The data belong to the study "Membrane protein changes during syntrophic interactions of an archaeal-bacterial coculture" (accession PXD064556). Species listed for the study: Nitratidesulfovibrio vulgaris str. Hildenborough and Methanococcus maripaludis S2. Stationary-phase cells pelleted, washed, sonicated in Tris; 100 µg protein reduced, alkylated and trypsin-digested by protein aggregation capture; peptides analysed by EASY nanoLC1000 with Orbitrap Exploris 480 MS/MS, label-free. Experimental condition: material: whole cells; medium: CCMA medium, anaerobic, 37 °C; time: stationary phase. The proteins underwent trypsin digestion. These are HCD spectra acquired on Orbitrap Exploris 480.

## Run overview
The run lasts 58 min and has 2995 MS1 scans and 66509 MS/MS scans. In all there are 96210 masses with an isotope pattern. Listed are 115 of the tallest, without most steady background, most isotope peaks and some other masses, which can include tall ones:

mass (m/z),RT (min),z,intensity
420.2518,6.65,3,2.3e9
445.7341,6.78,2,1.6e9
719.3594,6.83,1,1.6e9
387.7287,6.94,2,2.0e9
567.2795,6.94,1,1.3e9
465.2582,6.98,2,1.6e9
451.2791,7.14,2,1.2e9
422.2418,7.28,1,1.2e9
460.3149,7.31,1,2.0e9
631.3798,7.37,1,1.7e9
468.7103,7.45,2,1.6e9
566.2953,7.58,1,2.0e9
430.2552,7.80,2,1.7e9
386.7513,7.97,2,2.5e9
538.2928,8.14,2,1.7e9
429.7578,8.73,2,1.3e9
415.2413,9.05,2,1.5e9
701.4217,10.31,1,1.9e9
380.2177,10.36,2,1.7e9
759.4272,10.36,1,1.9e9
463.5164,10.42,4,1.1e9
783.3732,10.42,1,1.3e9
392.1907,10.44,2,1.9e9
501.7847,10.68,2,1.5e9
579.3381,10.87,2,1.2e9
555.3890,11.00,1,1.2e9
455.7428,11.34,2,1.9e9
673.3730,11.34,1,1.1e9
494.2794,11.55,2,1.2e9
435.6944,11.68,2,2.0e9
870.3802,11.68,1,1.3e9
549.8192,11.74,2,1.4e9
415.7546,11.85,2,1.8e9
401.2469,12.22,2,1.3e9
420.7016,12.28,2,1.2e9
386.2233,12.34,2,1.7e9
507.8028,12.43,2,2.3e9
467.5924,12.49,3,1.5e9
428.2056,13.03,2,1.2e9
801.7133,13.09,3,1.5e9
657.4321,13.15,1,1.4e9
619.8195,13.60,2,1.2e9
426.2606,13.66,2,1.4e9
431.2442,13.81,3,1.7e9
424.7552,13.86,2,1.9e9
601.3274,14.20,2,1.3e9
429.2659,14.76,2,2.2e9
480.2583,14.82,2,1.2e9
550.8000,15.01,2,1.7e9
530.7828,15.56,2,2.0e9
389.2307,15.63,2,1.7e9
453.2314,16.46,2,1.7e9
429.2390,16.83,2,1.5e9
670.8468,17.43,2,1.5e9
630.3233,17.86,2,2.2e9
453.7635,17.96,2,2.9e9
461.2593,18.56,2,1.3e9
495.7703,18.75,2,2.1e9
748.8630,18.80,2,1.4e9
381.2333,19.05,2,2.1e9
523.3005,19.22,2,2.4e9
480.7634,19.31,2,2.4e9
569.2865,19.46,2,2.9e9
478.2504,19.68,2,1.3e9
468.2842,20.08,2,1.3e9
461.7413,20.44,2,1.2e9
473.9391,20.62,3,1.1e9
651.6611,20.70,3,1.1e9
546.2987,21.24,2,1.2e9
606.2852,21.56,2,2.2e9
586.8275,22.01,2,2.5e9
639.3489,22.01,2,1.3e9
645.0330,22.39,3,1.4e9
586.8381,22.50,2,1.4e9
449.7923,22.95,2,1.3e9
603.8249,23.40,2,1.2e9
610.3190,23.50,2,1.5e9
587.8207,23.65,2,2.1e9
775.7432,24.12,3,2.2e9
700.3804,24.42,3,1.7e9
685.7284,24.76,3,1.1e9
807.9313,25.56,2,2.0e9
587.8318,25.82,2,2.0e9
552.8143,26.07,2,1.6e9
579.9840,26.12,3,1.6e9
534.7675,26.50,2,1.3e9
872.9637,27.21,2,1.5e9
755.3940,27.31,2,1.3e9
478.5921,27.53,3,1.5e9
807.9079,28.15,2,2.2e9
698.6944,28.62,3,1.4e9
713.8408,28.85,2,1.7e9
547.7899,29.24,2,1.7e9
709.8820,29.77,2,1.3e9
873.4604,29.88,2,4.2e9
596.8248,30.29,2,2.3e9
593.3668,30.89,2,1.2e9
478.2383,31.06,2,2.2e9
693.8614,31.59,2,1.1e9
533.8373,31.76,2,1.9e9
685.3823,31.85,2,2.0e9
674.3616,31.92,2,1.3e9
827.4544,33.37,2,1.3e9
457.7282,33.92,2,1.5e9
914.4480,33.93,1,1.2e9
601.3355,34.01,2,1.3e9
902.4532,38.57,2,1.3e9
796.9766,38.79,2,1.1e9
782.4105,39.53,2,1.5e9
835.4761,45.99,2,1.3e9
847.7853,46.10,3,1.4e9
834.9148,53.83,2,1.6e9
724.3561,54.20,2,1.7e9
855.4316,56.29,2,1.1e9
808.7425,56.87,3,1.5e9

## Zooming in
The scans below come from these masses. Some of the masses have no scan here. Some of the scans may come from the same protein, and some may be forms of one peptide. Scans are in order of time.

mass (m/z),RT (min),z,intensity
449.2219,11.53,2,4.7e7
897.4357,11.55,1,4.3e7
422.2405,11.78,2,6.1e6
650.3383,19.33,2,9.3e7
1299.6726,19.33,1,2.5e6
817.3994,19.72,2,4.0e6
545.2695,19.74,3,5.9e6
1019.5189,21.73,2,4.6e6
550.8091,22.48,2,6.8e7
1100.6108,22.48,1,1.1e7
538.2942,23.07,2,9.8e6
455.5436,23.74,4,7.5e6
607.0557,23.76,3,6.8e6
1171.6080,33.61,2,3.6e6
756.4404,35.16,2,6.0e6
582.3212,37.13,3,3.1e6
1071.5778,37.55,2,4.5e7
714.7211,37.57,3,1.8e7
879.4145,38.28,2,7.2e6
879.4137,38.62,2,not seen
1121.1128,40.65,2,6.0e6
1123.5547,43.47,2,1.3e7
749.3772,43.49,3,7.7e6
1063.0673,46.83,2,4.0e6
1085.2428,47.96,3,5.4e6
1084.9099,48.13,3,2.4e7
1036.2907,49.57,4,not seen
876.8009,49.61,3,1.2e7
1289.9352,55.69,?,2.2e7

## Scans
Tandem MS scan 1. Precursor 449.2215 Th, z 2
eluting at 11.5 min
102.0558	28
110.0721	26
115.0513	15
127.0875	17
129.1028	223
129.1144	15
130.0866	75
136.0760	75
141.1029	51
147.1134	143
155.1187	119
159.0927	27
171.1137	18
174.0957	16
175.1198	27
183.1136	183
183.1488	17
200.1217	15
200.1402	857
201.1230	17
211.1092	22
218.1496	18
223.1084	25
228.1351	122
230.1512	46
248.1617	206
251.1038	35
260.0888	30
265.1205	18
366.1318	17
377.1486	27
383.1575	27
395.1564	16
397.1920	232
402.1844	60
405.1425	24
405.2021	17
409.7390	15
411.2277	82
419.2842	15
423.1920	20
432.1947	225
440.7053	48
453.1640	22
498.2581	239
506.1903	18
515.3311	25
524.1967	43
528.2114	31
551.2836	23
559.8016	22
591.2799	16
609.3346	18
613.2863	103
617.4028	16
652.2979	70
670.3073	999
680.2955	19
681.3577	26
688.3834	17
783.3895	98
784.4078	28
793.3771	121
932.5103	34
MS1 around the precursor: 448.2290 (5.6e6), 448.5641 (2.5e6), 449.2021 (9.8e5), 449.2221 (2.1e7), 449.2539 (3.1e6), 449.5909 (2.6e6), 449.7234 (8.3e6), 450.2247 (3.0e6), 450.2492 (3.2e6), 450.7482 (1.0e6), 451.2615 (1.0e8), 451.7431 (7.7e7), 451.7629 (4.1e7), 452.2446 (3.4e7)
Matched peaks: y_1 +K 147.1134; y_2 +T 248.1617; y_3 +Y 411.2277; y_4 +S 498.2581; y_5 +D 613.2863; y_6 +G 670.3073; y_7 +L 783.3895; b_2 +NL 228.1351; y_1-H2O 129.1028; y_1-NH3 130.0866; y_2-H2O 230.1512; y_6-H2O 652.2979; b_2-NH3 211.1092; b_4-NH3 383.1575; a_2 200.1402; precursor-NH3^2 440.7053; int(LG) 171.1137; int(SY-CO) 223.1084; int(SY) 251.1038; int(GDS) 260.0888; int(YT) 265.1205; int(DSY) 366.1318; immonium Y 136.0760
Proposed peptides: {"NLGDSYTK": 0.99}
From: Flagellin (DVU_2082, Q72AB5, Nitratidesulfovibrio vulgaris)

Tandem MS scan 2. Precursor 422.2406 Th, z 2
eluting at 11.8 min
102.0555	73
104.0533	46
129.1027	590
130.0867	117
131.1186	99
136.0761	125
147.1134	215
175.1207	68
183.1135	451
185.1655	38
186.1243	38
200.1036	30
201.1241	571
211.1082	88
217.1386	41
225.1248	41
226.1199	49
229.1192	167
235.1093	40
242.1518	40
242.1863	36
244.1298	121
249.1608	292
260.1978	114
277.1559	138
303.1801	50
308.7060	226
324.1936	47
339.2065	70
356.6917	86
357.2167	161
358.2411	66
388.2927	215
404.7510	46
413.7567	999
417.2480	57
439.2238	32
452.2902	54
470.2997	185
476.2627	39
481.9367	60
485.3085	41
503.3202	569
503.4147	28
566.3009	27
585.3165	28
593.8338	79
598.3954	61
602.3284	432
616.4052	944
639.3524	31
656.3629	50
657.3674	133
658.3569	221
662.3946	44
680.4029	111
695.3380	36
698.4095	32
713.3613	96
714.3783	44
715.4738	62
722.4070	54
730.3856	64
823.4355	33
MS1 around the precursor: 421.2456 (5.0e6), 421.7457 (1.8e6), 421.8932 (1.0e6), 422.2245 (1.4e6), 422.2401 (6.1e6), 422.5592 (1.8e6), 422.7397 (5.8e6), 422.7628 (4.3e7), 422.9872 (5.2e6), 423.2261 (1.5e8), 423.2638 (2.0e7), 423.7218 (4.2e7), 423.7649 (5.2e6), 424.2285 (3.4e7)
Matched peaks: y_1 +R 175.1207; y_2 +Q 303.1801; y_5 +GLE 602.3284; y_6 +Q 730.3856; b_2 +LQ 242.1518; y_6-NH3 713.3613; y_6-H2O^2 356.6917; b_2-NH3 225.1248; immonium E 102.0555
Proposed peptides: {"LQGLEQR": 0.85}
From: HTH merR-type domain-containing protein (DVU_0012, Q72G48, Nitratidesulfovibrio vulgaris)

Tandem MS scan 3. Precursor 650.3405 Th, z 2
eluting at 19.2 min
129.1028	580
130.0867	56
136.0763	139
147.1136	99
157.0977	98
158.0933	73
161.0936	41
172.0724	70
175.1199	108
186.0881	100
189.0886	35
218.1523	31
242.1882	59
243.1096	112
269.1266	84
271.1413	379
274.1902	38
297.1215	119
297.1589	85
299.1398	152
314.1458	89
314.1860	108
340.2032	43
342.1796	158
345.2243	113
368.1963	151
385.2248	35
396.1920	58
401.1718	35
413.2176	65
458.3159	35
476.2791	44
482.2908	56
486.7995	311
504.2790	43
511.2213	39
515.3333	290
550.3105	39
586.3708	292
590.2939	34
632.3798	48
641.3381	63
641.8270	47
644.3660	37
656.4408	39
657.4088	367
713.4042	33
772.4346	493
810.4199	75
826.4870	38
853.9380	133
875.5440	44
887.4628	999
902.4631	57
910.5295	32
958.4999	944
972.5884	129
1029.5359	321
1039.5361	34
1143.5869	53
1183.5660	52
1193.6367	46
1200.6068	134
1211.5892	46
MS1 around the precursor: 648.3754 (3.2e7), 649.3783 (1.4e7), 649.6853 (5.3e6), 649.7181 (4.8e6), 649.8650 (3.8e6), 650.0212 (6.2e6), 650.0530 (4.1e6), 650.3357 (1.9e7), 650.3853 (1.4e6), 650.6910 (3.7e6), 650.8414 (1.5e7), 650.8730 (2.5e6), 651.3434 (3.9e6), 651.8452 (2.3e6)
Matched peaks: y_1 +R 175.1199; y_2 +V 274.1902; y_3 +A 345.2243; y_4 +L 458.3159; y_5 +G 515.3333; y_6 +A 586.3708; y_7 +A 657.4088; y_8 +D 772.4346; y_9 +D 887.4628; y_10 +A 958.4999; y_11 +A 1029.5359; y_12 +N 1143.5869; y_13 +G 1200.6068; b_2 +VG 157.0977; b_3 +N 271.1413; b_4 +A 342.1796; b_5 +A 413.2176; y_1-NH3 158.0933; y_13-NH3 1183.5660; b_5-NH3 396.1920; b_6-NH3 511.2213; a_2 129.1028; a_4 314.1860; a_5 385.2248; precursor-H2O^2 641.3381; precursor-NH3^2 641.8270; int(GN) 172.0724; int(NA) 186.0881; int(GNA) 243.1096; int(GNAA) 314.1458
Proposed peptides: {"VGNAADDAAGLAVR": 0.99}
From: Flagellin (DVU_2082, Q72AB5, Nitratidesulfovibrio vulgaris)

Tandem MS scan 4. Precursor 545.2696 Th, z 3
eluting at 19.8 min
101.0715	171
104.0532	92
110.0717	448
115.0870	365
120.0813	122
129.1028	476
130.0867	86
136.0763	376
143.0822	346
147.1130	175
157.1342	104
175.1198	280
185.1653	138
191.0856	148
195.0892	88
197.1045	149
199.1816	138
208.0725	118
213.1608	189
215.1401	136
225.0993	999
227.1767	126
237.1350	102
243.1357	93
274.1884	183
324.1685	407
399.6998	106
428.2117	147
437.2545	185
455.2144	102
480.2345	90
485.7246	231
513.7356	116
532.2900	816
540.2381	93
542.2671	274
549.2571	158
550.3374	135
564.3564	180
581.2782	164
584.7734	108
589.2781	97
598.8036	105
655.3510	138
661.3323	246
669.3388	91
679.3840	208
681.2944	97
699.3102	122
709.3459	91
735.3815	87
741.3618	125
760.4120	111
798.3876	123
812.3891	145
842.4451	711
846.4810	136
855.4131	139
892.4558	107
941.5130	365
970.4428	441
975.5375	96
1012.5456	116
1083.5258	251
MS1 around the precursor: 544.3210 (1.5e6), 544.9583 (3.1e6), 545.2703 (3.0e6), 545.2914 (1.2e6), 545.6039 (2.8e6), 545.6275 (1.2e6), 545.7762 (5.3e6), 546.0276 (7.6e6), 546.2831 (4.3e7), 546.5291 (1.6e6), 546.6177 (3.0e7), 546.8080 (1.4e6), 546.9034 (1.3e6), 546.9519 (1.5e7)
Matched peaks: y_1 +K 147.1130; y_4 +AMM 480.2345; y_5 +T 581.2782; y_6 +Q 709.3459; b_4 455.2144; b_6 +LT 669.3388; y_1-H2O 129.1028; y_1-NH3 130.0867; a_2 191.0856; immonium Q 101.0715; immonium M 104.0532; immonium H 110.0717
Proposed peptides: {"SMVHLTQQQTAMMK": 0.90}
From: HTH merR-type domain-containing protein (DVU_0012, Q72G48, Nitratidesulfovibrio vulgaris)

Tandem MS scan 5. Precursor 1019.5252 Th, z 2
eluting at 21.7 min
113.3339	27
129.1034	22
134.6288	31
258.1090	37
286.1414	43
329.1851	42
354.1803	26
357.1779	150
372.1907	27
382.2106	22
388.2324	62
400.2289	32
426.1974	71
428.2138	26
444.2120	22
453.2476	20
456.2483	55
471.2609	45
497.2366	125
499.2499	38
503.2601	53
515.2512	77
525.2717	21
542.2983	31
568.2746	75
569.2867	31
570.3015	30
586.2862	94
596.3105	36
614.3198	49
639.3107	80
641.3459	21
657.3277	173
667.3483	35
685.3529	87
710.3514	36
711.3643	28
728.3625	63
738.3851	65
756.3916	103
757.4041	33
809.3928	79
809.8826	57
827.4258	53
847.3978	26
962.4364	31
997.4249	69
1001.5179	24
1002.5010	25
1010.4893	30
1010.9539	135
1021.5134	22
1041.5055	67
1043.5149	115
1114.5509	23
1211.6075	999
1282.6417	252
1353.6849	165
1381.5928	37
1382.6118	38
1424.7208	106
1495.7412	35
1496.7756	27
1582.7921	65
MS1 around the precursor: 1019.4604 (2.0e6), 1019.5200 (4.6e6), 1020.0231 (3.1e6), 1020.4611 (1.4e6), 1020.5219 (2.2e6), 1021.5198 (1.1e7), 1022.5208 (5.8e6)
Matched peaks: y_4 388.2324; y_5 +D 503.2601; y_9 847.3978; y_11 +PV 1043.5149; y_12 +A 1114.5509; y_13 +P 1211.6075; y_14 +A 1282.6417; y_15 +A 1353.6849; y_16 +A 1424.7208; y_17 +A 1495.7412; y_18 +S 1582.7921; b_3 +VDA 286.1414; b_4 +A 357.1779; b_5 +V 456.2483; b_7 +SA 614.3198; b_8 +A 685.3529; b_9 +A 756.3916; b_10 +A 827.4258; b_6-H2O 525.2717; b_7-H2O 596.3105; b_8-H2O 667.3483; b_9-H2O 738.3851; a_4 329.1851; int(DAA) 258.1090
Proposed peptides: {"VDAAVSAAAAPAPVSAADDAAAR": 0.99}
From: HTH merR-type domain-containing protein (DVU_0012, Q72G48, Nitratidesulfovibrio vulgaris)

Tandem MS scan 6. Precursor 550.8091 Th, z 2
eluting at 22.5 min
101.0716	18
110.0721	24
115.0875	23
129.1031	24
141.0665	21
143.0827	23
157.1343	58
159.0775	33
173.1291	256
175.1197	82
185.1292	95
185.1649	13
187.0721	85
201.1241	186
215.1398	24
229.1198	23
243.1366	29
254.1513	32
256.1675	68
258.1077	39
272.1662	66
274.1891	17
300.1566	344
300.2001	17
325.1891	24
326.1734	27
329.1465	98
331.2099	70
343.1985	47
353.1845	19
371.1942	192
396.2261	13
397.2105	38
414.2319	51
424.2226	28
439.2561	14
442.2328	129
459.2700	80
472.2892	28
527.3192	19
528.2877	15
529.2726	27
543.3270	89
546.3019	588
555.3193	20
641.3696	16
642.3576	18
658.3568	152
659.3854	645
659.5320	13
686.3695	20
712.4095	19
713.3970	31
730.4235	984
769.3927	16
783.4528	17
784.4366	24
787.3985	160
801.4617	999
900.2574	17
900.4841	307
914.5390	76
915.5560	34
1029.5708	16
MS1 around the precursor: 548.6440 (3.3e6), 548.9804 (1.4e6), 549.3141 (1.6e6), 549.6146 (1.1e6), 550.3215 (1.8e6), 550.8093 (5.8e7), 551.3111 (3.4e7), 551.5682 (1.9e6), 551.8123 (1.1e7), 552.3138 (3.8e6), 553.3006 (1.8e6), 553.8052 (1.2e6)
Matched peaks: y_1 +R 175.1197; y_2 +V 274.1891; y_3 +G 331.2099; y_4 +Q 459.2700; y_5 +S 546.3019; y_6 +L 659.3854; y_7 +A 730.4235; y_8 +A 801.4617; y_9 +I 914.5390; y_10 +D 1029.5708; b_2 +AD 187.0721; b_3 +I 300.1566; b_4 +A 371.1942; b_5 +A 442.2328; b_6 +L 555.3193; y_5-H2O 528.2877; y_5-NH3 529.2726; y_6-H2O 641.3696; y_7-H2O 712.4095; y_7-NH3 713.3970; y_8-H2O 783.4528; y_8-NH3 784.4366; b_4-H2O 353.1845; b_5-H2O 424.2226; a_2 159.0775; a_4 343.1985; a_6 527.3192; int(AA-CO) 115.0875; int(AA) 143.0827; int(IA-CO) 157.1343; int(LS-CO) 173.1291; int(IA) 185.1292; int(LS) 201.1241; int(DI) 229.1198; int(IAA) 256.1675; immonium Q 101.0716
Proposed peptides: {"ADIAALSQGVR": 0.99}
From: Flagellin (DVU_2082, Q72AB5, Nitratidesulfovibrio vulgaris)

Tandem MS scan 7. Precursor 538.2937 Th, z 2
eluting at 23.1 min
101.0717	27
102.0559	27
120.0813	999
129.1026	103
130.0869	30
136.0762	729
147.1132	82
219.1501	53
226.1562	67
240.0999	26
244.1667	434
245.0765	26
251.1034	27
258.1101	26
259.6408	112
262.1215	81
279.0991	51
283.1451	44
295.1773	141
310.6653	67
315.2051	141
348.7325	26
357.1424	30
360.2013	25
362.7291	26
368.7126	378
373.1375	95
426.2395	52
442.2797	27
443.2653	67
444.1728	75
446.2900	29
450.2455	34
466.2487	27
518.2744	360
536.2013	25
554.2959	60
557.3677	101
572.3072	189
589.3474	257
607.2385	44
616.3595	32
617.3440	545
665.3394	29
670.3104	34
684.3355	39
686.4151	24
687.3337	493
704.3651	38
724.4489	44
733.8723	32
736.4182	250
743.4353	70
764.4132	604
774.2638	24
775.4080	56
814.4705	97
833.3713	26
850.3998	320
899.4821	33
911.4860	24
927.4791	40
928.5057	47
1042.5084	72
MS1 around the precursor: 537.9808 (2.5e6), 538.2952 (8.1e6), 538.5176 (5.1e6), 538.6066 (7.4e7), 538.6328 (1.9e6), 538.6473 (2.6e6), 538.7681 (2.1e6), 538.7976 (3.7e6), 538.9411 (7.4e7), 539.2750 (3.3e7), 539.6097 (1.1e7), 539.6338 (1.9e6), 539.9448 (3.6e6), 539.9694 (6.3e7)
Matched peaks: y_1 +K 147.1132; y_5 557.3677; y_6 +E 686.4151; y_7 +G 743.4353; y_8 +A 814.4705; y_9 +N 928.5057; b_2 +FN 262.1215; y_1-H2O 129.1026; y_1-NH3 130.0869; y_9-NH3 911.4860; immonium E 102.0559; immonium F 120.0813
Proposed peptides: {"FNAGEPISIK": 0.99}
From: Ribose-phosphate pyrophosphokinase (prsA, Q6M061, Methanococcus maripaludis)
Apparently also in the isolation window: FVRDVFYDEQAPK, charge 3, m/z 538.61; its peaks: y_2 244.1667; y_3 315.2051; y_4 443.2653; b_4 518.2744; y_5 572.3072; b_5 617.3440; y_6 687.3337; b_6 764.4132; y_7 850.3998; b_7 927.4791; b_8 1042.5084

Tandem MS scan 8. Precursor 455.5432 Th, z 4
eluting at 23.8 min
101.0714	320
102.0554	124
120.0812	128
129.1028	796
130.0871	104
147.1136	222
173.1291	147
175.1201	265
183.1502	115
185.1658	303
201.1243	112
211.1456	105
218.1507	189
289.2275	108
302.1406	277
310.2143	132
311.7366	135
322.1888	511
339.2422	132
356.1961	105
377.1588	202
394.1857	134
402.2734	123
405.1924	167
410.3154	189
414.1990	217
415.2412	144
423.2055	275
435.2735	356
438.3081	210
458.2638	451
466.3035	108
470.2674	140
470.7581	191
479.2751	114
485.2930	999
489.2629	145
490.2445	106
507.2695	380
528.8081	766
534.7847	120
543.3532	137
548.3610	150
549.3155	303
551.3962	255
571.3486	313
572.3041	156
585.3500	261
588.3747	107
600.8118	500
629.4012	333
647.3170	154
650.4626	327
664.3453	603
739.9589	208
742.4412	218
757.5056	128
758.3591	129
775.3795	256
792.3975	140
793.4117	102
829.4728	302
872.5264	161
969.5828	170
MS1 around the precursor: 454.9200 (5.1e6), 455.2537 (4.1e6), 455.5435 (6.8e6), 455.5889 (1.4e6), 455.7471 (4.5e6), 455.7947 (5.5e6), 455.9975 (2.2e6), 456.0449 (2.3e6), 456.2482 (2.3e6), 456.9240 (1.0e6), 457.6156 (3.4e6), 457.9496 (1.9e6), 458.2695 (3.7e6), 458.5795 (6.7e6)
Matched peaks: y_1 +K 147.1136; y_2 +A 218.1507; y_4 +AL 402.2734; y_7 +GAV 629.4012; y_8 +K 757.5056; y_9 +D 872.5264; y_10 +P 969.5828; y_10^2 485.2930; y_11^2 +S 528.8081; y_12^2 +L 585.3500; y_15^2 +PLV 739.9589; b_4 438.3081; b_5 +L 551.3962; b_6 +V 650.4626; y_1-H2O 129.1028; y_1-NH3 130.0871; y_2-NH3 201.1243; b_4-NH3^2 211.1456; a_2 185.1658; a_4 410.3154; int(PLV) 310.2143; int(KPL) 339.2422
Proposed peptides: {"LVKPLVLSPDKGAVALAK": 0.99}
From: Ribose-phosphate pyrophosphokinase (prsA, Q6M061, Methanococcus maripaludis)
Apparently also in the isolation window: QHGALLGGEQSGHLIFR, charge 4, m/z 455.75; its peaks: y_1 175.1201; y_2 322.1888; b_4 394.1857; y_3 435.2735; b_5 507.2695; y_4 548.3610; y_6 742.4412; y_7 829.4728

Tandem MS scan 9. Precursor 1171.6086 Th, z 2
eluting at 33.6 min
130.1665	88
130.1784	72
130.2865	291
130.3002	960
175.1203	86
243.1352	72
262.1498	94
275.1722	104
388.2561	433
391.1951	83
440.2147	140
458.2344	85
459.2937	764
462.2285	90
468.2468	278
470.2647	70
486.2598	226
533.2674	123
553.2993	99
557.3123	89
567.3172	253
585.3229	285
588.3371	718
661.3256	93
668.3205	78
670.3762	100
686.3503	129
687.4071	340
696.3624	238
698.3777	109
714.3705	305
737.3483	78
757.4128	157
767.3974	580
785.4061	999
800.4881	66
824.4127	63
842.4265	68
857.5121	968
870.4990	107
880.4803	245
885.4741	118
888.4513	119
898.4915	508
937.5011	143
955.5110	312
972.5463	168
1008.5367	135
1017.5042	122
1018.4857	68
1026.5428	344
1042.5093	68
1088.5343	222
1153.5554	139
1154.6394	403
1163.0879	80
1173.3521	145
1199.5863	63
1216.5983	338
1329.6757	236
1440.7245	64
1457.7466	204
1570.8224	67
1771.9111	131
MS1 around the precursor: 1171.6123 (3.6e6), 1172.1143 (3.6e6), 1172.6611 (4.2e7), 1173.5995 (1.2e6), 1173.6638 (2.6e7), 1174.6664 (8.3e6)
Matched peaks: y_1 +R 175.1203; y_2 +S 262.1498; y_3 +E 391.1951; y_4 +A 462.2285; y_5 +A 533.2674; y_6 +Q 661.3256; y_8 +NL 888.4513; y_9 +E 1017.5042; y_10 +A 1088.5343; y_11 +Q 1216.5983; y_12 +I 1329.6757; y_13 +Q 1457.7466; y_14 +L 1570.8224; y_16 +SN 1771.9111; b_2 +LE 243.1352; b_8 885.4741; y_11-NH3 1199.5863; y_13-NH3 1440.7245; b_4-H2O 440.2147; b_5-H2O 553.2993; precursor-NH3^2 1163.0879
Proposed peptides: {"LENTISNLQIQAENLQAAESR": 0.99}
From: Flagellin (DVU_2082, Q72AB5, Nitratidesulfovibrio vulgaris)

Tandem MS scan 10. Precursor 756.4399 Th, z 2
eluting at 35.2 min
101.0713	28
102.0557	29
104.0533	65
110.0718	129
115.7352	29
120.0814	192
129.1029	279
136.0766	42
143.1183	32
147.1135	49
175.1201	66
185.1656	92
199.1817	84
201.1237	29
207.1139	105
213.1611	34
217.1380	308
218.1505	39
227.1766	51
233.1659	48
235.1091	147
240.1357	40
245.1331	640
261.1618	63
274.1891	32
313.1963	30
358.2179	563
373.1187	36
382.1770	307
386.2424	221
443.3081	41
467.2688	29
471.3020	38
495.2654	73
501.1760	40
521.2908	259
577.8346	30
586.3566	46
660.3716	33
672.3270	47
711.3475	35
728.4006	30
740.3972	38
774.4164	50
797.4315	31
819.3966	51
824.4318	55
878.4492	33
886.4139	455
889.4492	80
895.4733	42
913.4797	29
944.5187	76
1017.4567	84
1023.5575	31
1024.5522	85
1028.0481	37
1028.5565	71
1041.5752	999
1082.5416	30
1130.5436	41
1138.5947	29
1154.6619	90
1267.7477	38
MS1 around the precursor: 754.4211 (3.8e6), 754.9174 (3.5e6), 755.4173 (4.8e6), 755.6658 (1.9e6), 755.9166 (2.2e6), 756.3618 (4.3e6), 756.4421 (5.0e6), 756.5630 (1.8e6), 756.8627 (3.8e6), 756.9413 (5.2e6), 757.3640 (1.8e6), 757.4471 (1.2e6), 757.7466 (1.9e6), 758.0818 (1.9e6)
Matched peaks: y_1 +K 147.1135; y_2 +A 218.1505; y_6 660.3716; y_7 +N 774.4164; y_9 +GL 944.5187; y_10 +P 1041.5752; y_10^2 521.2908; y_11 +I 1154.6619; y_11^2 577.8346; y_12 +I 1267.7477; b_2 +MI 245.1331; b_3 +I 358.2179; b_4 +I 471.3020; y_1-H2O 129.1029; y_2-NH3 201.1237; y_10-H2O 1023.5575; y_10-NH3 1024.5522; a_2 217.1380; a_4 443.3081; int(II-CO) 199.1817; int(II) 227.1766; immonium Q 101.0713; immonium M 104.0533
Proposed peptides: {"MIIIPGLNSQNLAK": 0.99}
From: Ribose-phosphate pyrophosphokinase (prsA, Q6M061, Methanococcus maripaludis)

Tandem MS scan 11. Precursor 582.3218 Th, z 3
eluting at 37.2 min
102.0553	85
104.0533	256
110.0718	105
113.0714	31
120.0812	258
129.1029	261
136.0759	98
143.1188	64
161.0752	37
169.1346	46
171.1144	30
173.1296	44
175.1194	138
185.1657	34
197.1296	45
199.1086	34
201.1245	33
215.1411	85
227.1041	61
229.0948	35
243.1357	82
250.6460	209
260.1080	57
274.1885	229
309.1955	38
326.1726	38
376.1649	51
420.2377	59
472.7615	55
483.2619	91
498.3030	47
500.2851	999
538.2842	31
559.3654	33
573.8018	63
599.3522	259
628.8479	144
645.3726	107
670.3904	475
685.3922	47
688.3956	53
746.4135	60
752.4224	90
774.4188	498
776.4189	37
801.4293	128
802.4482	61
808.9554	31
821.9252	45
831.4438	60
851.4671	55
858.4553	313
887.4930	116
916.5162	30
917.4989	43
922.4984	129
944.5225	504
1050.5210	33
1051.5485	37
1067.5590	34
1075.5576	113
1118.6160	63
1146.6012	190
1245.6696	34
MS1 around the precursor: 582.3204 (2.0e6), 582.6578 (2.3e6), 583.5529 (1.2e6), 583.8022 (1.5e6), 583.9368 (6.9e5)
Matched peaks: y_1 +R 175.1194; y_2 +V 274.1885; y_4 +PE 500.2851; y_4^2 250.6460; y_5 +V 599.3522; y_6 +A 670.3904; y_7 +M 801.4293; y_8 +G 858.4553; b_4 498.3030; b_5 +F 645.3726; b_6 +E 774.4188; b_7 +L 887.4930; b_8 +G 944.5225; b_8^2 472.7615; b_9 +M 1075.5576; b_9^2 538.2842; b_10 +A 1146.6012; b_10^2 573.8018; b_11 +V 1245.6696; y_4-NH3 483.2619; int(LG-CO) 143.1188; int(VP-CO) 169.1346; int(LG) 171.1144; int(VP) 197.1296; int(PE-CO) 199.1086; int(EL-CO) 215.1411; int(PE) 227.1041; int(EL) 243.1357; int(GMA) 260.1080; int(VPE) 326.1726; immonium E 102.0553; immonium M 104.0533; immonium F 120.0812
Proposed peptides: {"IRDLFELGMAVPEVR": 0.99}
From: HTH merR-type domain-containing protein (DVU_0012, Q72G48, Nitratidesulfovibrio vulgaris)

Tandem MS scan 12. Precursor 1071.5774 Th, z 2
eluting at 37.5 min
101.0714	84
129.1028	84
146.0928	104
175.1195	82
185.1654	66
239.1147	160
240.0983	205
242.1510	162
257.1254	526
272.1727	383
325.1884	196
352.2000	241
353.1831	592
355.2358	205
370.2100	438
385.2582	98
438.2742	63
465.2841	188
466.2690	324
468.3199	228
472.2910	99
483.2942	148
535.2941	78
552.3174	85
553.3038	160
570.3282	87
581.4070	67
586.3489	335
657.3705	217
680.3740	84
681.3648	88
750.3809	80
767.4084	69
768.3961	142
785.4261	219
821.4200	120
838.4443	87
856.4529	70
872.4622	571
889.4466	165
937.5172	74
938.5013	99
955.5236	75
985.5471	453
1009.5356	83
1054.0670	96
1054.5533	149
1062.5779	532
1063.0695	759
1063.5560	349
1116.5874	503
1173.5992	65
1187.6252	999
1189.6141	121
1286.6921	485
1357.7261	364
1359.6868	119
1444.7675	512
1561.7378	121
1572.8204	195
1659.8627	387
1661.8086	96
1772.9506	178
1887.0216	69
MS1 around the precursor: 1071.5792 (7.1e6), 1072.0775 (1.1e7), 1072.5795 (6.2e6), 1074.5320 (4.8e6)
Matched peaks: y_1 +R 175.1195; y_2 +P 272.1727; y_3 +L 385.2582; y_4 +S 472.2910; y_6 +AN 657.3705; y_8 +SQ 872.4622; y_9 +L 985.5471; y_10 +M 1116.5874; y_11 +A 1187.6252; y_12 +V 1286.6921; y_14 +SA 1444.7675; y_15 +Q 1572.8204; y_16 +S 1659.8627; y_17 +L 1772.9506; b_2 +QQ 257.1254; b_3 +I 370.2100; b_4 +L 483.2942; b_5 +S 570.3282; b_7 +QS 785.4261; b_8 +A 856.4529; b_9 +V 955.5236; b_13 1357.7261; y_16-H2O^2 821.4200; b_2-H2O 239.1147; b_2-NH3 240.0983; b_3-H2O 352.2000; b_3-NH3 353.1831; b_4-H2O 465.2841; b_4-NH3 466.2690; b_5-H2O 552.3174; b_5-NH3 553.3038; b_6-H2O 680.3740; b_6-NH3 681.3648; b_7-H2O 767.4084; b_7-NH3 768.3961; b_8-H2O 838.4443; b_9-H2O 937.5172; b_9-NH3 938.5013; b_10-NH3 1009.5356; a_1 101.0714; precursor-H2O^2 1062.5779; precursor-NH3^2 1063.0695
Proposed peptides: {"QQILSQSAVAMLSQANSLPR": 0.99}
From: Flagellin (DVU_2082, Q72AB5, Nitratidesulfovibrio vulgaris)
Apparently also in the isolation window: AAVILISDGEANVGMDPVTAAK, charge 2, m/z 1071.56; its peaks: b_3 242.1510; b_4 355.2358; b_5 468.3199; b_6 581.4070; y_9 889.4466; y_12 1173.5992

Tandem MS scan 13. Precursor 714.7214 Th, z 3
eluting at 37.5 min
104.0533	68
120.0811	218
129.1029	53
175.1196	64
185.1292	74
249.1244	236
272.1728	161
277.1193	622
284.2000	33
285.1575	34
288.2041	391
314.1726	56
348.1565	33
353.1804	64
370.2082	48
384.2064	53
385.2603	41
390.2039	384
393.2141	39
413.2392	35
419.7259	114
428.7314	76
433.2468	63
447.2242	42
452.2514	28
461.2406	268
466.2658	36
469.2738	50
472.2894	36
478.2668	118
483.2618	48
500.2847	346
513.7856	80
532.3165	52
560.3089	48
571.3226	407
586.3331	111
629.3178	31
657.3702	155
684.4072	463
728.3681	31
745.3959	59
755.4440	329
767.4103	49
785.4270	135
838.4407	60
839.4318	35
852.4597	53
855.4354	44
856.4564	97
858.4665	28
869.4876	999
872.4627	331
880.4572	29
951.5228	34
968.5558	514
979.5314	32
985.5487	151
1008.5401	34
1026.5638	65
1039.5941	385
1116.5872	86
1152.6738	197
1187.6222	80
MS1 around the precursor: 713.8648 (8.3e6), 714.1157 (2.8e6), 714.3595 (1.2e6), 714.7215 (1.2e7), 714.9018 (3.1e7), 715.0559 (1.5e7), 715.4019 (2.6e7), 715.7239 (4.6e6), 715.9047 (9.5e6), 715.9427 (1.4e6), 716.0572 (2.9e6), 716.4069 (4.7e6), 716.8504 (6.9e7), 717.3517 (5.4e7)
The same neutral mass as scan 12, at another charge and at about the same time. Recurring here: that scan's y_2, y_3, y_4, y_6, y_8, y_9, y_10 and y_11.
Matched peaks: y_1 +R 175.1196; y_2 +P 272.1728; y_3 +L 385.2603; y_4 +S 472.2894; y_5 +N 586.3331; y_6 +A 657.3702; y_7^2 +Q 393.2141; y_8 +S 872.4627; y_9 +L 985.5487; y_10 +M 1116.5872; y_11 +A 1187.6222; b_3 +QQI 370.2082; b_8 856.4564; b_10 +VA 1026.5638; y_5-NH3^2 285.1575; y_8-NH3 855.4354; b_3-NH3 353.1804; b_4-NH3 466.2658; b_7-H2O 767.4103; b_8-H2O 838.4407; b_8-NH3 839.4318; immonium M 104.0533
Proposed peptides: {"QQILSQSAVAMLSQANSLPR": 0.99}
From: Flagellin (DVU_2082, Q72AB5, Nitratidesulfovibrio vulgaris)
Apparently also in the isolation window: FELAVNALAPDLR, charge 2, m/z 714.90; its peaks: b_2 277.1193; y_2 288.2041; b_3 390.2039; b_4 461.2406; y_4 500.2847; b_5 560.3089; y_5 571.3226; y_6 684.4072; b_7 745.3959; y_7 755.4440; y_8 869.4876; y_9 968.5558; y_10 1039.5941; y_11 1152.6738

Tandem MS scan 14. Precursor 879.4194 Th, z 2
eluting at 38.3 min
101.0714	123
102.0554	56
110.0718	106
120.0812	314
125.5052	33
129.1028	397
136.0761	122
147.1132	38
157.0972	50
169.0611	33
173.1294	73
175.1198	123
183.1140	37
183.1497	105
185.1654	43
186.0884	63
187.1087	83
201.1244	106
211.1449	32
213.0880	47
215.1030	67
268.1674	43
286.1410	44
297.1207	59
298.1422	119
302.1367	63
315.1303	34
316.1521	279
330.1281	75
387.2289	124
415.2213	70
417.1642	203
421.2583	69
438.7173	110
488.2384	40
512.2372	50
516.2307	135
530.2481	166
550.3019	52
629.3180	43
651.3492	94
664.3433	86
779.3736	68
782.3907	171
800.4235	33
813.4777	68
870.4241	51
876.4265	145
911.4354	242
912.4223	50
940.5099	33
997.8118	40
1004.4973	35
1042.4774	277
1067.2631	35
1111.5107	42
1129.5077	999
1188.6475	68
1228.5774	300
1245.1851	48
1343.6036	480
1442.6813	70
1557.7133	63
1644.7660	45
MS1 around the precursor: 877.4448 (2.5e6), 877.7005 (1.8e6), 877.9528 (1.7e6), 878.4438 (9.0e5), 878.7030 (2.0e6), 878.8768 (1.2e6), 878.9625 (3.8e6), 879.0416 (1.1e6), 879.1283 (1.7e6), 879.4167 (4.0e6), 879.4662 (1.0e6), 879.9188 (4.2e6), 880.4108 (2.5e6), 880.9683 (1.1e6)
Matched peaks: y_1 +R 175.1198; y_3 +FV 421.2583; y_4 +E 550.3019; y_5 +T 651.3492; y_6 +M 782.3907; y_7 +E 911.4354; y_8 +M 1042.4774; y_9 +S 1129.5077; y_10 +V 1228.5774; y_11 +D 1343.6036; y_12 +V 1442.6813; y_13 +D 1557.7133; b_2 +IS 201.1244; b_3 +D 316.1521; b_4 +V 415.2213; b_5 +D 530.2481; b_6 +V 629.3180; b_2-H2O 183.1140; b_3-H2O 298.1422; b_5-H2O 512.2372; a_2 173.1294; a_4 387.2289; int(VS) 187.1087; int(DV) 215.1030; int(SDV) 302.1367; int(SDVD) 417.1642; immonium E 102.0554; immonium F 120.0812
Proposed peptides: {"ISDVDVSMEMTEFVR": 0.90}
From: Flagellin (DVU_2082, Q72AB5, Nitratidesulfovibrio vulgaris)

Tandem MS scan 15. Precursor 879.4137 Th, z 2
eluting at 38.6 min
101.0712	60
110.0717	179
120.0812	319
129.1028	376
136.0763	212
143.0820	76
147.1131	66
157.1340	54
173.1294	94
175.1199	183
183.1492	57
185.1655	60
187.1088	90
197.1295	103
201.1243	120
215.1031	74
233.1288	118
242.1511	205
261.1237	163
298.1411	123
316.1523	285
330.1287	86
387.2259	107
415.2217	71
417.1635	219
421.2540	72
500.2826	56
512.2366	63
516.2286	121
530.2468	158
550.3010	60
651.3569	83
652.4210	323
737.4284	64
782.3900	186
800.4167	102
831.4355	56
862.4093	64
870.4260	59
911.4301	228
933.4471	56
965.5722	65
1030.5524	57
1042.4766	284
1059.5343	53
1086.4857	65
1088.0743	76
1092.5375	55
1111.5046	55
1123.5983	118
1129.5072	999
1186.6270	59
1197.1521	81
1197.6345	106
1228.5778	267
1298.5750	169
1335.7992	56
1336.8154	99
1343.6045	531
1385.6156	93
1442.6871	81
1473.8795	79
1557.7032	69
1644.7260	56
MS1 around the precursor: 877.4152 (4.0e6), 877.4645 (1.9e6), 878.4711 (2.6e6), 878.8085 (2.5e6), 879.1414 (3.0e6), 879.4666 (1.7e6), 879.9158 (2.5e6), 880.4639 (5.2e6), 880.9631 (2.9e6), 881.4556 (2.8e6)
The same precursor as scan 14 and at about the same time. The peaks in common include scan 14's y_4, y_6, y_7, y_8, y_9, y_10, y_11 and y_13.
Matched peaks: y_1 +R 175.1199; y_3 +FV 421.2540; y_4 +E 550.3010; y_6 +MT 782.3900; y_7 +E 911.4301; y_8 +M 1042.4766; y_9 +S 1129.5072; y_10 +V 1228.5778; y_11 +D 1343.6045; y_13 +DV 1557.7032; y_14 +S 1644.7260; b_2 +IS 201.1243; b_3 +D 316.1523; b_4 +V 415.2217; b_5 +D 530.2468; y_9-H2O 1111.5046; b_3-H2O 298.1411; b_5-H2O 512.2366; a_2 173.1294; a_4 387.2259; int(VS) 187.1088; int(DV) 215.1031; int(DVD) 330.1287; int(SDVD) 417.1635; immonium F 120.0812
Proposed peptides: {"ISDVDVSMEMTEFVR": 0.99}
From: Flagellin (DVU_2082, Q72AB5, Nitratidesulfovibrio vulgaris)

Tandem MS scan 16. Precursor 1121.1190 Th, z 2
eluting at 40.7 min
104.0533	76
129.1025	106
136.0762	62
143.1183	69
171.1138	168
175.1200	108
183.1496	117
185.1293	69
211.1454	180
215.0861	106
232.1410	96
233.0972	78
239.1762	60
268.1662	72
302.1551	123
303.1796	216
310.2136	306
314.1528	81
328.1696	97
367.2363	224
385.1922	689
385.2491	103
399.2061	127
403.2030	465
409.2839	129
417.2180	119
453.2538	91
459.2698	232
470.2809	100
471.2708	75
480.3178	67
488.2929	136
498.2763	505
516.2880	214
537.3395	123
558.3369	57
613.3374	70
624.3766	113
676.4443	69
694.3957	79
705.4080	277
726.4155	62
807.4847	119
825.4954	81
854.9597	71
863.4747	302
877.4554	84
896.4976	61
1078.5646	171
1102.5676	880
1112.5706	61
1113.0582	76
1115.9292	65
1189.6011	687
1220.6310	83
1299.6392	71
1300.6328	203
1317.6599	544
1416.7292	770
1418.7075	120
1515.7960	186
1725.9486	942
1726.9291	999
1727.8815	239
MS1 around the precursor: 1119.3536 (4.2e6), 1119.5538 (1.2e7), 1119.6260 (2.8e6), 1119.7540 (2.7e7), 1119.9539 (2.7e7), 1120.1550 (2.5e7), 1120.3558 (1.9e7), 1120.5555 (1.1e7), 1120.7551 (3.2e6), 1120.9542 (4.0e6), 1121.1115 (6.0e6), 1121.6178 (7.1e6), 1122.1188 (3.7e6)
Matched peaks: y_1 +R 175.1200; y_2 +G 232.1410; y_3 +A 303.1796; y_5 +GV 459.2698; y_6 +V 558.3369; y_7 +F 705.4080; y_9 +GD 877.4554; y_11 +PQ 1102.5676; y_12 +S 1189.6011; y_13 +Q 1317.6599; y_14 +V 1416.7292; y_15 +V 1515.7960; y_17 +PL 1725.9486; y_17^2 863.4747; b_2 +AV 171.1138; b_3 +M 302.1551; b_4 +T 403.2030; b_5 +L 516.2880; b_6 +P 613.3374; b_8 +LV 825.4954; y_13-H2O 1299.6392; y_13-NH3 1300.6328; y_17-NH3^2 854.9597; b_4-H2O 385.1922; b_5-H2O 498.2763; b_8-H2O 807.4847; a_2 143.1183; a_5 488.2929; int(LP-CO) 183.1496; int(LP) 211.1454; int(MT-H2O) 215.0861; int(MT) 233.0972; int(PLV) 310.2136; int(PLVV) 409.2839; int(PLVVQ) 537.3395; int(PLVVQS) 624.3766; immonium M 104.0533
Proposed peptides: {"AVMTLPLVVQSPQGDFVGVAGR": 0.99}
From: HTH merR-type domain-containing protein (DVU_0012, Q72G48, Nitratidesulfovibrio vulgaris)

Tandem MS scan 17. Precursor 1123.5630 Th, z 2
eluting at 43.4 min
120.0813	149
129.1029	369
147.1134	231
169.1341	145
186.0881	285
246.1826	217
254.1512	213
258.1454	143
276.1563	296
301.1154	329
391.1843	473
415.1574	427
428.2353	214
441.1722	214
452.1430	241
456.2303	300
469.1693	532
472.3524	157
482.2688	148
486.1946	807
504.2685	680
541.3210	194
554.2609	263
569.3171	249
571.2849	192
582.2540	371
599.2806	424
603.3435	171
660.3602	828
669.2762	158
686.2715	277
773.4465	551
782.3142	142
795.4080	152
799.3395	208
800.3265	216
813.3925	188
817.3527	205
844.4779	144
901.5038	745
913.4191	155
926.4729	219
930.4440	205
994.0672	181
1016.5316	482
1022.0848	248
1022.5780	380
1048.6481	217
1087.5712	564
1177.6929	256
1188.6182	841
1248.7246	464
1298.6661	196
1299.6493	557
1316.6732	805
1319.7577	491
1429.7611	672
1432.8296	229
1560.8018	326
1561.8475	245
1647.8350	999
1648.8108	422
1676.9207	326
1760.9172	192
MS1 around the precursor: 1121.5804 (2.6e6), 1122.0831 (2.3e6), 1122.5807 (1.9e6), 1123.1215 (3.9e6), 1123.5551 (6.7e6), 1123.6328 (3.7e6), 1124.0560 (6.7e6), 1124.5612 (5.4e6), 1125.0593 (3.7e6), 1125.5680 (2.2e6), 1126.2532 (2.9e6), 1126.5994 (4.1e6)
Matched peaks: y_1 +K 147.1134; y_2 +E 276.1563; y_3 +D 391.1843; y_4 +I 504.2685; y_5 +V 603.3435; y_6 +G 660.3602; y_7 +L 773.4465; y_8 +A 844.4779; y_9 +G 901.5038; y_10 +D 1016.5316; y_11 +A 1087.5712; y_12 +T 1188.6182; y_13 +Q 1316.6732; y_14 +I 1429.7611; y_15 +M 1560.8018; y_16 +S 1647.8350; y_17 +I 1760.9172; b_2 +NA 186.0881; b_4 +ND 415.1574; b_5 +A 486.1946; b_6 +I 599.2806; b_8 +SM 817.3527; b_9 +I 930.4440; y_1-H2O 129.1029; y_2-H2O 258.1454; y_13-H2O 1298.6661; y_13-NH3 1299.6493; b_5-NH3 469.1693; b_6-NH3 582.2540; b_8-H2O 799.3395; b_8-NH3 800.3265; b_9-NH3 913.4191; a_6 571.2849; int(AND) 301.1154
Proposed peptides: {"NANDAISMIQTADGALGVIDEK": 0.98}
From: Flagellin (DVU_2082, Q72AB5, Nitratidesulfovibrio vulgaris)

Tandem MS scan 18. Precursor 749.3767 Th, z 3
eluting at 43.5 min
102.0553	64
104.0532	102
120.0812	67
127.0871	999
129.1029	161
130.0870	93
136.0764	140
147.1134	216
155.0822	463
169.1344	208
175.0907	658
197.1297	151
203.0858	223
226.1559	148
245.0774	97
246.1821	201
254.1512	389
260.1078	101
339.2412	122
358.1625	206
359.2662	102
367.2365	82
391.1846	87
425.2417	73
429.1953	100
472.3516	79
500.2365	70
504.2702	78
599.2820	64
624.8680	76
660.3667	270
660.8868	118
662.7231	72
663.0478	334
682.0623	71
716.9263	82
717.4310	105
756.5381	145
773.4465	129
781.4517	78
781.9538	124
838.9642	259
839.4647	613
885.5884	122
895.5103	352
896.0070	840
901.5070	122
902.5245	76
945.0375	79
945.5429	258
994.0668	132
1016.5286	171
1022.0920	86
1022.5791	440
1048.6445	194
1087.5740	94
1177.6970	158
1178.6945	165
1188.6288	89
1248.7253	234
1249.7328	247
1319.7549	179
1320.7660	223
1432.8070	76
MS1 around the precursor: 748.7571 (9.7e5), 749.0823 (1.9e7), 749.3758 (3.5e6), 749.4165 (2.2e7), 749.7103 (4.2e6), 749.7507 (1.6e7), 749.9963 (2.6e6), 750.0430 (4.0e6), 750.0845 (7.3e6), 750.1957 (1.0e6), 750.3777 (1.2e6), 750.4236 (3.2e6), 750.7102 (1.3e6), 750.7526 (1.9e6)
Same neutral mass as scan 17, in a different charge state and at about the same time. The peaks in common include that scan's y_3, y_4, y_6, y_7, y_9, y_10, y_11 and y_12.
Matched peaks: y_1 +K 147.1134; y_3 +DE 391.1846; y_4 +I 504.2702; y_6 +GV 660.3667; y_7 +L 773.4465; y_9 +GA 901.5070; y_10 +D 1016.5286; y_11 +A 1087.5740; y_12 +T 1188.6288; b_6 599.2820; y_1-H2O 129.1029; y_1-NH3 130.0870; immonium E 102.0553; immonium M 104.0532
Proposed peptides: {"NANDAISMIQTADGALGVIDEK": 0.90}
From: Flagellin (DVU_2082, Q72AB5, Nitratidesulfovibrio vulgaris)

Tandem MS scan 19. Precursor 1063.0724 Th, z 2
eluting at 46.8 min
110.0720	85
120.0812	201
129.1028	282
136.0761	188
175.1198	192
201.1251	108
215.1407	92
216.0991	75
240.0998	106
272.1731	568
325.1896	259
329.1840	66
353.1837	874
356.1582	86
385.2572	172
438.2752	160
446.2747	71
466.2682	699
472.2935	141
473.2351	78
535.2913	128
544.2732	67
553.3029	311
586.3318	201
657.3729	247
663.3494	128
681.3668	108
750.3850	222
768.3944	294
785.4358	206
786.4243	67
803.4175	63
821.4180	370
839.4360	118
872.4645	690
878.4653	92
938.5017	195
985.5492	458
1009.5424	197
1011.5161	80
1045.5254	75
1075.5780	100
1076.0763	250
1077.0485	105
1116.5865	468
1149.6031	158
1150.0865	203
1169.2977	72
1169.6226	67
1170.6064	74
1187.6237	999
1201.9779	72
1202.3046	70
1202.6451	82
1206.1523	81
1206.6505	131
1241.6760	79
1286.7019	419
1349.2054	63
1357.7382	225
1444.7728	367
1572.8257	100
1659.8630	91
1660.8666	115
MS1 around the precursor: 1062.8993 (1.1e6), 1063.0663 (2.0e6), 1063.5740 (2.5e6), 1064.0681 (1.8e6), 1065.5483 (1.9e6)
Against scan 12, this peptide measures about 17.01 Da lighter. Shared peaks include that scan's y_8, y_9, y_10, y_11, y_12, y_14, y_15 and y_16. Shifted by that mass: that scan's b_8 to 839.4360, b_9 to 938.5017.
Matched peaks: y_1 +R 175.1198; y_2 +P 272.1731; y_3 +L 385.2572; y_4 +S 472.2935; y_5 +N 586.3318; y_6 +A 657.3729; y_7 +Q 785.4358; y_8 +S 872.4645; y_9 +L 985.5492; y_10 +M 1116.5865; y_11 +A 1187.6237; y_12 +V 1286.7019; y_13 +A 1357.7382; y_14 +S 1444.7728; y_15 +Q 1572.8257; y_16 +S 1659.8630; b_2 +[Gln->pyro-Glu]-QQ 240.0998; b_3 +I 353.1837; b_4 +L 466.2682; b_5 +S 553.3029; b_6 +Q 681.3668; b_7 +S 768.3944; b_8 +A 839.4360; b_9 +V 938.5017; b_10 +A 1009.5424; y_11-H2O 1169.6226; y_11-NH3 1170.6064; y_17-NH3^2 878.4653; b_5-H2O 535.2913; b_6-H2O 663.3494; b_7-H2O 750.3850; b_8-H2O 821.4180; a_3 325.1896; a_4 438.2752; int(LS) 201.1251; int(SQ) 216.0991; int(LSQ) 329.1840; y_16 iso1 1660.8666
Proposed peptides: {"[Gln->pyro-Glu]-QQILSQSAVAMLSQANSLPR": 0.90}
From: Flagellin (DVU_2082, Q72AB5, Nitratidesulfovibrio vulgaris)

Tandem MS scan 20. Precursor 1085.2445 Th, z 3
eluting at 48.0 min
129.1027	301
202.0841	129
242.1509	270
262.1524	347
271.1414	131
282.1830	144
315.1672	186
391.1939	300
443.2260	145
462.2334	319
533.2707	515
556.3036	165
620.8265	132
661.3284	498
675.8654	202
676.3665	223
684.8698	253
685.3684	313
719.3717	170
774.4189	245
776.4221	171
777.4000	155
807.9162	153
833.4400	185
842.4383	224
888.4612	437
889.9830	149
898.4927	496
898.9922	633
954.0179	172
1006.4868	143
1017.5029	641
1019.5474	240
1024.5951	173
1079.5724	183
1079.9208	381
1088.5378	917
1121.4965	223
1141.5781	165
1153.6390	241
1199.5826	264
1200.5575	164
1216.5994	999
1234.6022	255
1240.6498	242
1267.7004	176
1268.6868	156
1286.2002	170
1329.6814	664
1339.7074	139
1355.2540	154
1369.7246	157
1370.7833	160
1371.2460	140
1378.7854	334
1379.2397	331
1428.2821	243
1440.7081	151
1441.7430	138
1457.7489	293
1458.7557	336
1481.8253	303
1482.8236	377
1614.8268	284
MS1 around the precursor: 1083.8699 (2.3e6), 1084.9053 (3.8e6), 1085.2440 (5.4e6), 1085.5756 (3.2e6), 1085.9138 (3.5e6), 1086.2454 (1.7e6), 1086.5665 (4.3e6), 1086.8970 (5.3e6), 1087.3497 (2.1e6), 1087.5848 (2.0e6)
Relative to scan 9, this peptide measures about 911.51 Da heavier. The peaks in common include scan 9's y_5, y_6, y_8, y_9, y_10, y_11, y_12 and y_13.
Matched peaks: y_2 +SR 262.1524; y_3 +E 391.1939; y_4 +A 462.2334; y_5 +A 533.2707; y_6 +Q 661.3284; y_7 +L 774.4189; y_8 +N 888.4612; y_9 +E 1017.5029; y_10 +A 1088.5378; y_11 +Q 1216.5994; y_12 +I 1329.6814; y_13 +Q 1457.7489; b_10 1024.5951; b_11 +E 1153.6390; b_13 +N[Deamidated]T 1369.7246; b_13^2 685.3684; b_16^2 +ISN 842.4383; b_17^2 +L 898.9922; b_19^2 +QI 1019.5474; b_23^2 1240.6498; y_11-NH3 1199.5826; y_13-NH3 1440.7081; y_14-NH3^2 777.4000; b_15-H2O^2 776.4221; b_16-H2O^2 833.4400; b_17-H2O^2 889.9830; b_18-H2O^2 954.0179; precursor-NH3^3 1079.5724; int(SN) 202.0841; int(LQ) 242.1509; int(QAA) 271.1414; int(ISN) 315.1672; int(SNLQ) 443.2260; y_13 iso1 1458.7557
Proposed peptides: {"ASLGALQNRLEN[Deamidated]TISNLQIQAENLQAAESR": 0.50, "ASLGALQNRLENTISNLQIQAENLQAAESR as its M+1 isotope": 0.25, "ASLGALQNRLENTISN[Deamidated]LQIQAENLQAAESR": 0.10}
From: Flagellin (DVU_2082, Q72AB5, Nitratidesulfovibrio vulgaris)

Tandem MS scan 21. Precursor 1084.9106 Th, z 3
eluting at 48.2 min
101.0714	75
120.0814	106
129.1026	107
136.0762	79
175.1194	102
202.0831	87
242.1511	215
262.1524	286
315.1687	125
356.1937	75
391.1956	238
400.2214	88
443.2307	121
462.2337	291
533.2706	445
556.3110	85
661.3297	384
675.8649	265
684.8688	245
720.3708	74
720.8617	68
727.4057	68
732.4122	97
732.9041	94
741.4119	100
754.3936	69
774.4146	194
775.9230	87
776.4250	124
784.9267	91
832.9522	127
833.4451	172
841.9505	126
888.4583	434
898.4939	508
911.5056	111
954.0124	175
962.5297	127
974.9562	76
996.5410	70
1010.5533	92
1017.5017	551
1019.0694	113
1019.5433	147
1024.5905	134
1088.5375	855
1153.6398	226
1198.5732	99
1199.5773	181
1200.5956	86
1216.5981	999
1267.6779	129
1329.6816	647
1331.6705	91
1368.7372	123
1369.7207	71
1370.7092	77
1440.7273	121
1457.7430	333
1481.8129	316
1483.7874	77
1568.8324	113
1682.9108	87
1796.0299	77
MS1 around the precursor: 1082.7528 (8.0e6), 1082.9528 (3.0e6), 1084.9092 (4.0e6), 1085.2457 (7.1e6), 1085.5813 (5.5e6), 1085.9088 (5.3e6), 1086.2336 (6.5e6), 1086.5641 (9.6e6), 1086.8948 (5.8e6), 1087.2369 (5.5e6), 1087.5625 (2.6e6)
Against scan 9, the neutral mass is about 910.51 Da heavier. Shared peaks include that scan's y_5, y_6, y_8, y_9, y_10, y_11, y_12 and y_13. Moved by the same mass: that scan's b_2 to 1153.6398 (b_11 here).
Matched peaks: y_1 +R 175.1194; y_2 +S 262.1524; y_3 +E 391.1956; y_4 +A 462.2337; y_5 +A 533.2706; y_6 +Q 661.3297; y_7 +L 774.4146; y_8 +N 888.4583; y_9 +E 1017.5017; y_10 +A 1088.5375; y_11 +Q 1216.5981; y_12 +I 1329.6816; y_13 +Q 1457.7430; y_24^2 1370.7092; b_5 400.2214; b_9 911.5056; b_10 +L 1024.5905; b_11 +E 1153.6398; b_12 +N 1267.6779; b_13 +T 1368.7372; b_13^2 684.8688; b_14 +I 1481.8129; b_14^2 741.4119; b_15^2 +S 784.9267; b_16^2 +N 841.9505; b_17^2 +L 898.4939; b_18^2 +Q 962.5297; b_19^2 +I 1019.0694; y_11-NH3 1199.5773; y_13-NH3 1440.7273; y_13-H2O^2 720.3708; y_13-NH3^2 720.8617; b_13-H2O^2 675.8649; b_14-H2O^2 732.4122; b_14-NH3^2 732.9041; b_15-H2O^2 775.9230; b_18-NH3^2 954.0124; b_19-NH3^2 1010.5533; int(SN) 202.0831; int(LQ) 242.1511; int(ISN) 315.1687; int(LQN) 356.1937; int(SNLQ) 443.2307; immonium Q 101.0714; b_15-H2O^2 iso1 776.4250
Proposed peptides: {"ASLGALQNRLENTISNLQIQAENLQAAESR": 0.99}
From: Flagellin (DVU_2082, Q72AB5, Nitratidesulfovibrio vulgaris)

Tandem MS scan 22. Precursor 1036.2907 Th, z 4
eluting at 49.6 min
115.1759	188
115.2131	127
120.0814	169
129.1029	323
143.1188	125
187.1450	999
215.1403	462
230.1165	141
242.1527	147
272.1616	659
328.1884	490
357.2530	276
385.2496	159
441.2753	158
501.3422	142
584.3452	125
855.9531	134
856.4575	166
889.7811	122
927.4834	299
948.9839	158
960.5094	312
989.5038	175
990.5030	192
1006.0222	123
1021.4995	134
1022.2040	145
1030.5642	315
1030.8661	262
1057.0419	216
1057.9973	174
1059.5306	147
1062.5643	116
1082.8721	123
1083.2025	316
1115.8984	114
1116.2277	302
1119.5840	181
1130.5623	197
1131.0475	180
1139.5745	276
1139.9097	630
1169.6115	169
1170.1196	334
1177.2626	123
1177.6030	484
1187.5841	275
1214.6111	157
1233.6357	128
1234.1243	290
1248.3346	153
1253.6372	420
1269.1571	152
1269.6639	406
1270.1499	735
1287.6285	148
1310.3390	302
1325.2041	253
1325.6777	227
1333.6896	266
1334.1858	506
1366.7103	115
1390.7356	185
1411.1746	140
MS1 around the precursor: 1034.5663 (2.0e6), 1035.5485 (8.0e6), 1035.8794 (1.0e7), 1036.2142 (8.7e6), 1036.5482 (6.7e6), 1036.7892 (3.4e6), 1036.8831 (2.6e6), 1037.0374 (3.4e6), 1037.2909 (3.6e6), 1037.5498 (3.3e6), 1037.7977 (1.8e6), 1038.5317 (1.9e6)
Matched peaks: none
Proposed peptides: not identified

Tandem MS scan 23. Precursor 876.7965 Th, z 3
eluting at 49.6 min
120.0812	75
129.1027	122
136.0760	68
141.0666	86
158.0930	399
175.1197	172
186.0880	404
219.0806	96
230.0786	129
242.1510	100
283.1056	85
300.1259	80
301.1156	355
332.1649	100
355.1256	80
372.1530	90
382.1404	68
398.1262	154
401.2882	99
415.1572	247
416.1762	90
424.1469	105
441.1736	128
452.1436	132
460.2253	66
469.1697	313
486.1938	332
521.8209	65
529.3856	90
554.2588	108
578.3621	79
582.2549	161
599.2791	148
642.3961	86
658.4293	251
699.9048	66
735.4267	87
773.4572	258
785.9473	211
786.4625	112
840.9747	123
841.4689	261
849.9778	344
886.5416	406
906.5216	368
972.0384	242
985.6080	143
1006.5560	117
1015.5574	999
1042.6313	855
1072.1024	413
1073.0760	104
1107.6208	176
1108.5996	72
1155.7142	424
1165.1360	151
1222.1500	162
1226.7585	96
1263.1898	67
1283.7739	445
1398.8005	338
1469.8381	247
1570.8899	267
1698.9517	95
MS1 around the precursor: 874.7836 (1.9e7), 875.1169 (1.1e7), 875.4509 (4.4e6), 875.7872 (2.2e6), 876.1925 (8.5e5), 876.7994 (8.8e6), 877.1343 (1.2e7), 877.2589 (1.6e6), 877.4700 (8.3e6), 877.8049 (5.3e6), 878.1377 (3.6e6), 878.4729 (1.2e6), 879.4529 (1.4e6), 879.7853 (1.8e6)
Compared with scan 17, the neutral mass is about 382.26 Da heavier. The peaks in common include scan 17's b_2, b_4, b_5 and b_6. Moved by the same mass: scan 17's y_3 to 773.4572 (y_6 here), y_4 to 886.5416 (y_7 here), y_5 to 985.6080 (y_8 here), y_6 to 1042.6313 (y_9 here), y_7 to 1155.7142 (y_10 here).
Matched peaks: y_1 +R 175.1197; y_3 +LI 401.2882; y_4 +K 529.3856; y_5 +E 658.4293; y_6 +D 773.4572; y_7 +I 886.5416; y_8 +V 985.6080; y_9 +G 1042.6313; y_9^2 521.8209; y_10 +L 1155.7142; y_10^2 578.3621; y_11 +A 1226.7585; y_12 +G 1283.7739; y_12^2 642.3961; y_13 +D 1398.8005; y_13^2 699.9048; y_14 +A 1469.8381; y_14^2 735.4267; y_15 +T 1570.8899; y_15^2 785.9473; y_16 +Q 1698.9517; y_16^2 849.9778; y_17^2 +I 906.5216; y_18^2 +M 972.0384; y_19^2 +S 1015.5574; y_20^2 +I 1072.1024; y_21^2 +A 1107.6208; y_22^2 +D 1165.1360; y_23^2 +N 1222.1500; b_2 +NA 186.0880; b_4 +ND 415.1572; b_5 +A 486.1938; b_6 +I 599.2791; y_16-H2O^2 840.9747; y_16-NH3^2 841.4689; y_19-H2O^2 1006.5560; b_3-NH3 283.1056; b_5-NH3 469.1697; b_6-NH3 582.2549; a_2 158.0930; int(SM) 219.0806; int(ND) 230.0786; int(IQ) 242.1510; int(AND) 301.1156; int(ISM) 332.1649; int(ANDA) 372.1530; int(SMIQ) 460.2253
Proposed peptides: {"NANDAISMIQTADGALGVIDEKLIR": 0.99}
From: Flagellin (DVU_2082, Q72AB5, Nitratidesulfovibrio vulgaris)

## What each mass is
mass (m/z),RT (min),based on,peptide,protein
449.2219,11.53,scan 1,NLGDSYTK,Flagellin (Q72AB5)
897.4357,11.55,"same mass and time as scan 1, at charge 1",NLGDSYTK,Flagellin (Q72AB5)
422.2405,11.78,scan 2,LQGLEQR,HTH merR-type domain-containing protein (Q72G48)
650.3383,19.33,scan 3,VGNAADDAAGLAVR,Flagellin (Q72AB5)
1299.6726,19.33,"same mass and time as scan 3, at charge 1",VGNAADDAAGLAVR,Flagellin (Q72AB5)
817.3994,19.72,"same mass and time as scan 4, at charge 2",SMVHLTQQQTAMMK,HTH merR-type domain-containing protein (Q72G48)
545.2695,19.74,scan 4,SMVHLTQQQTAMMK,HTH merR-type domain-containing protein (Q72G48)
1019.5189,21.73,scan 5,VDAAVSAAAAPAPVSAADDAAAR,HTH merR-type domain-containing protein (Q72G48)
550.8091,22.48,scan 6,ADIAALSQGVR,Flagellin (Q72AB5)
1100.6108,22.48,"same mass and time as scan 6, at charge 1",ADIAALSQGVR,Flagellin (Q72AB5)
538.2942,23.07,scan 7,FNAGEPISIK,prsA
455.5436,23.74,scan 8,LVKPLVLSPDKGAVALAK,prsA
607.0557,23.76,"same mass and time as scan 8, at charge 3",LVKPLVLSPDKGAVALAK,prsA
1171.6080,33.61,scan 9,LENTISNLQIQAENLQAAESR,Flagellin (Q72AB5)
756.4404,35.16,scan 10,MIIIPGLNSQNLAK,prsA
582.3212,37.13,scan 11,IRDLFELGMAVPEVR,HTH merR-type domain-containing protein (Q72G48)
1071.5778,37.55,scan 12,QQILSQSAVAMLSQANSLPR,Flagellin (Q72AB5)
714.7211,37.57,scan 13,QQILSQSAVAMLSQANSLPR,Flagellin (Q72AB5)
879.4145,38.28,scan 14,ISDVDVSMEMTEFVR,Flagellin (Q72AB5)
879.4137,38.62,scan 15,ISDVDVSMEMTEFVR,Flagellin (Q72AB5)
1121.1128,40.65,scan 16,AVMTLPLVVQSPQGDFVGVAGR,HTH merR-type domain-containing protein (Q72G48)
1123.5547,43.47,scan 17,NANDAISMIQTADGALGVIDEK,Flagellin (Q72AB5)
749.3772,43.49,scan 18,NANDAISMIQTADGALGVIDEK,Flagellin (Q72AB5)
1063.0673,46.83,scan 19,[Gln->pyro-Glu]-QQILSQSAVAMLSQANSLPR,Flagellin (Q72AB5)
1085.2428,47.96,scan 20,ASLGALQNRLEN[Deamidated]TISNLQIQAENLQAAESR (uncertain),Flagellin (Q72AB5)
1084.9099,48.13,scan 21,ASLGALQNRLENTISNLQIQAENLQAAESR,Flagellin (Q72AB5)
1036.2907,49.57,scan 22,unassigned,-
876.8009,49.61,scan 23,NANDAISMIQTADGALGVIDEKLIR,Flagellin (Q72AB5)
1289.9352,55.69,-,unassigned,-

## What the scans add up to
- Scans 1, 3, 6, 9, 12, 13, 14, 15, 17, 18, 19, 20, 21 and 23: 9 peptides of Flagellin (DVU_2082, Q72AB5, Nitratidesulfovibrio vulgaris). These scans cover residues 17-24, 38-51, 56-91 and 225-289 of its 297 residues.
- Scans 2, 4, 5, 11 and 16: 5 peptides of HTH merR-type domain-containing protein (DVU_0012, Q72G48, Nitratidesulfovibrio vulgaris). These scans cover residues 57-71, 125-138, 140-169 and 287-308 of its 400 residues.
- Scans 7, 8 and 10: 3 peptides of Ribose-phosphate pyrophosphokinase (prsA, Q6M061, Methanococcus maripaludis). These scans cover residues 1-14, 97-106 and 154-171 of its 287 residues.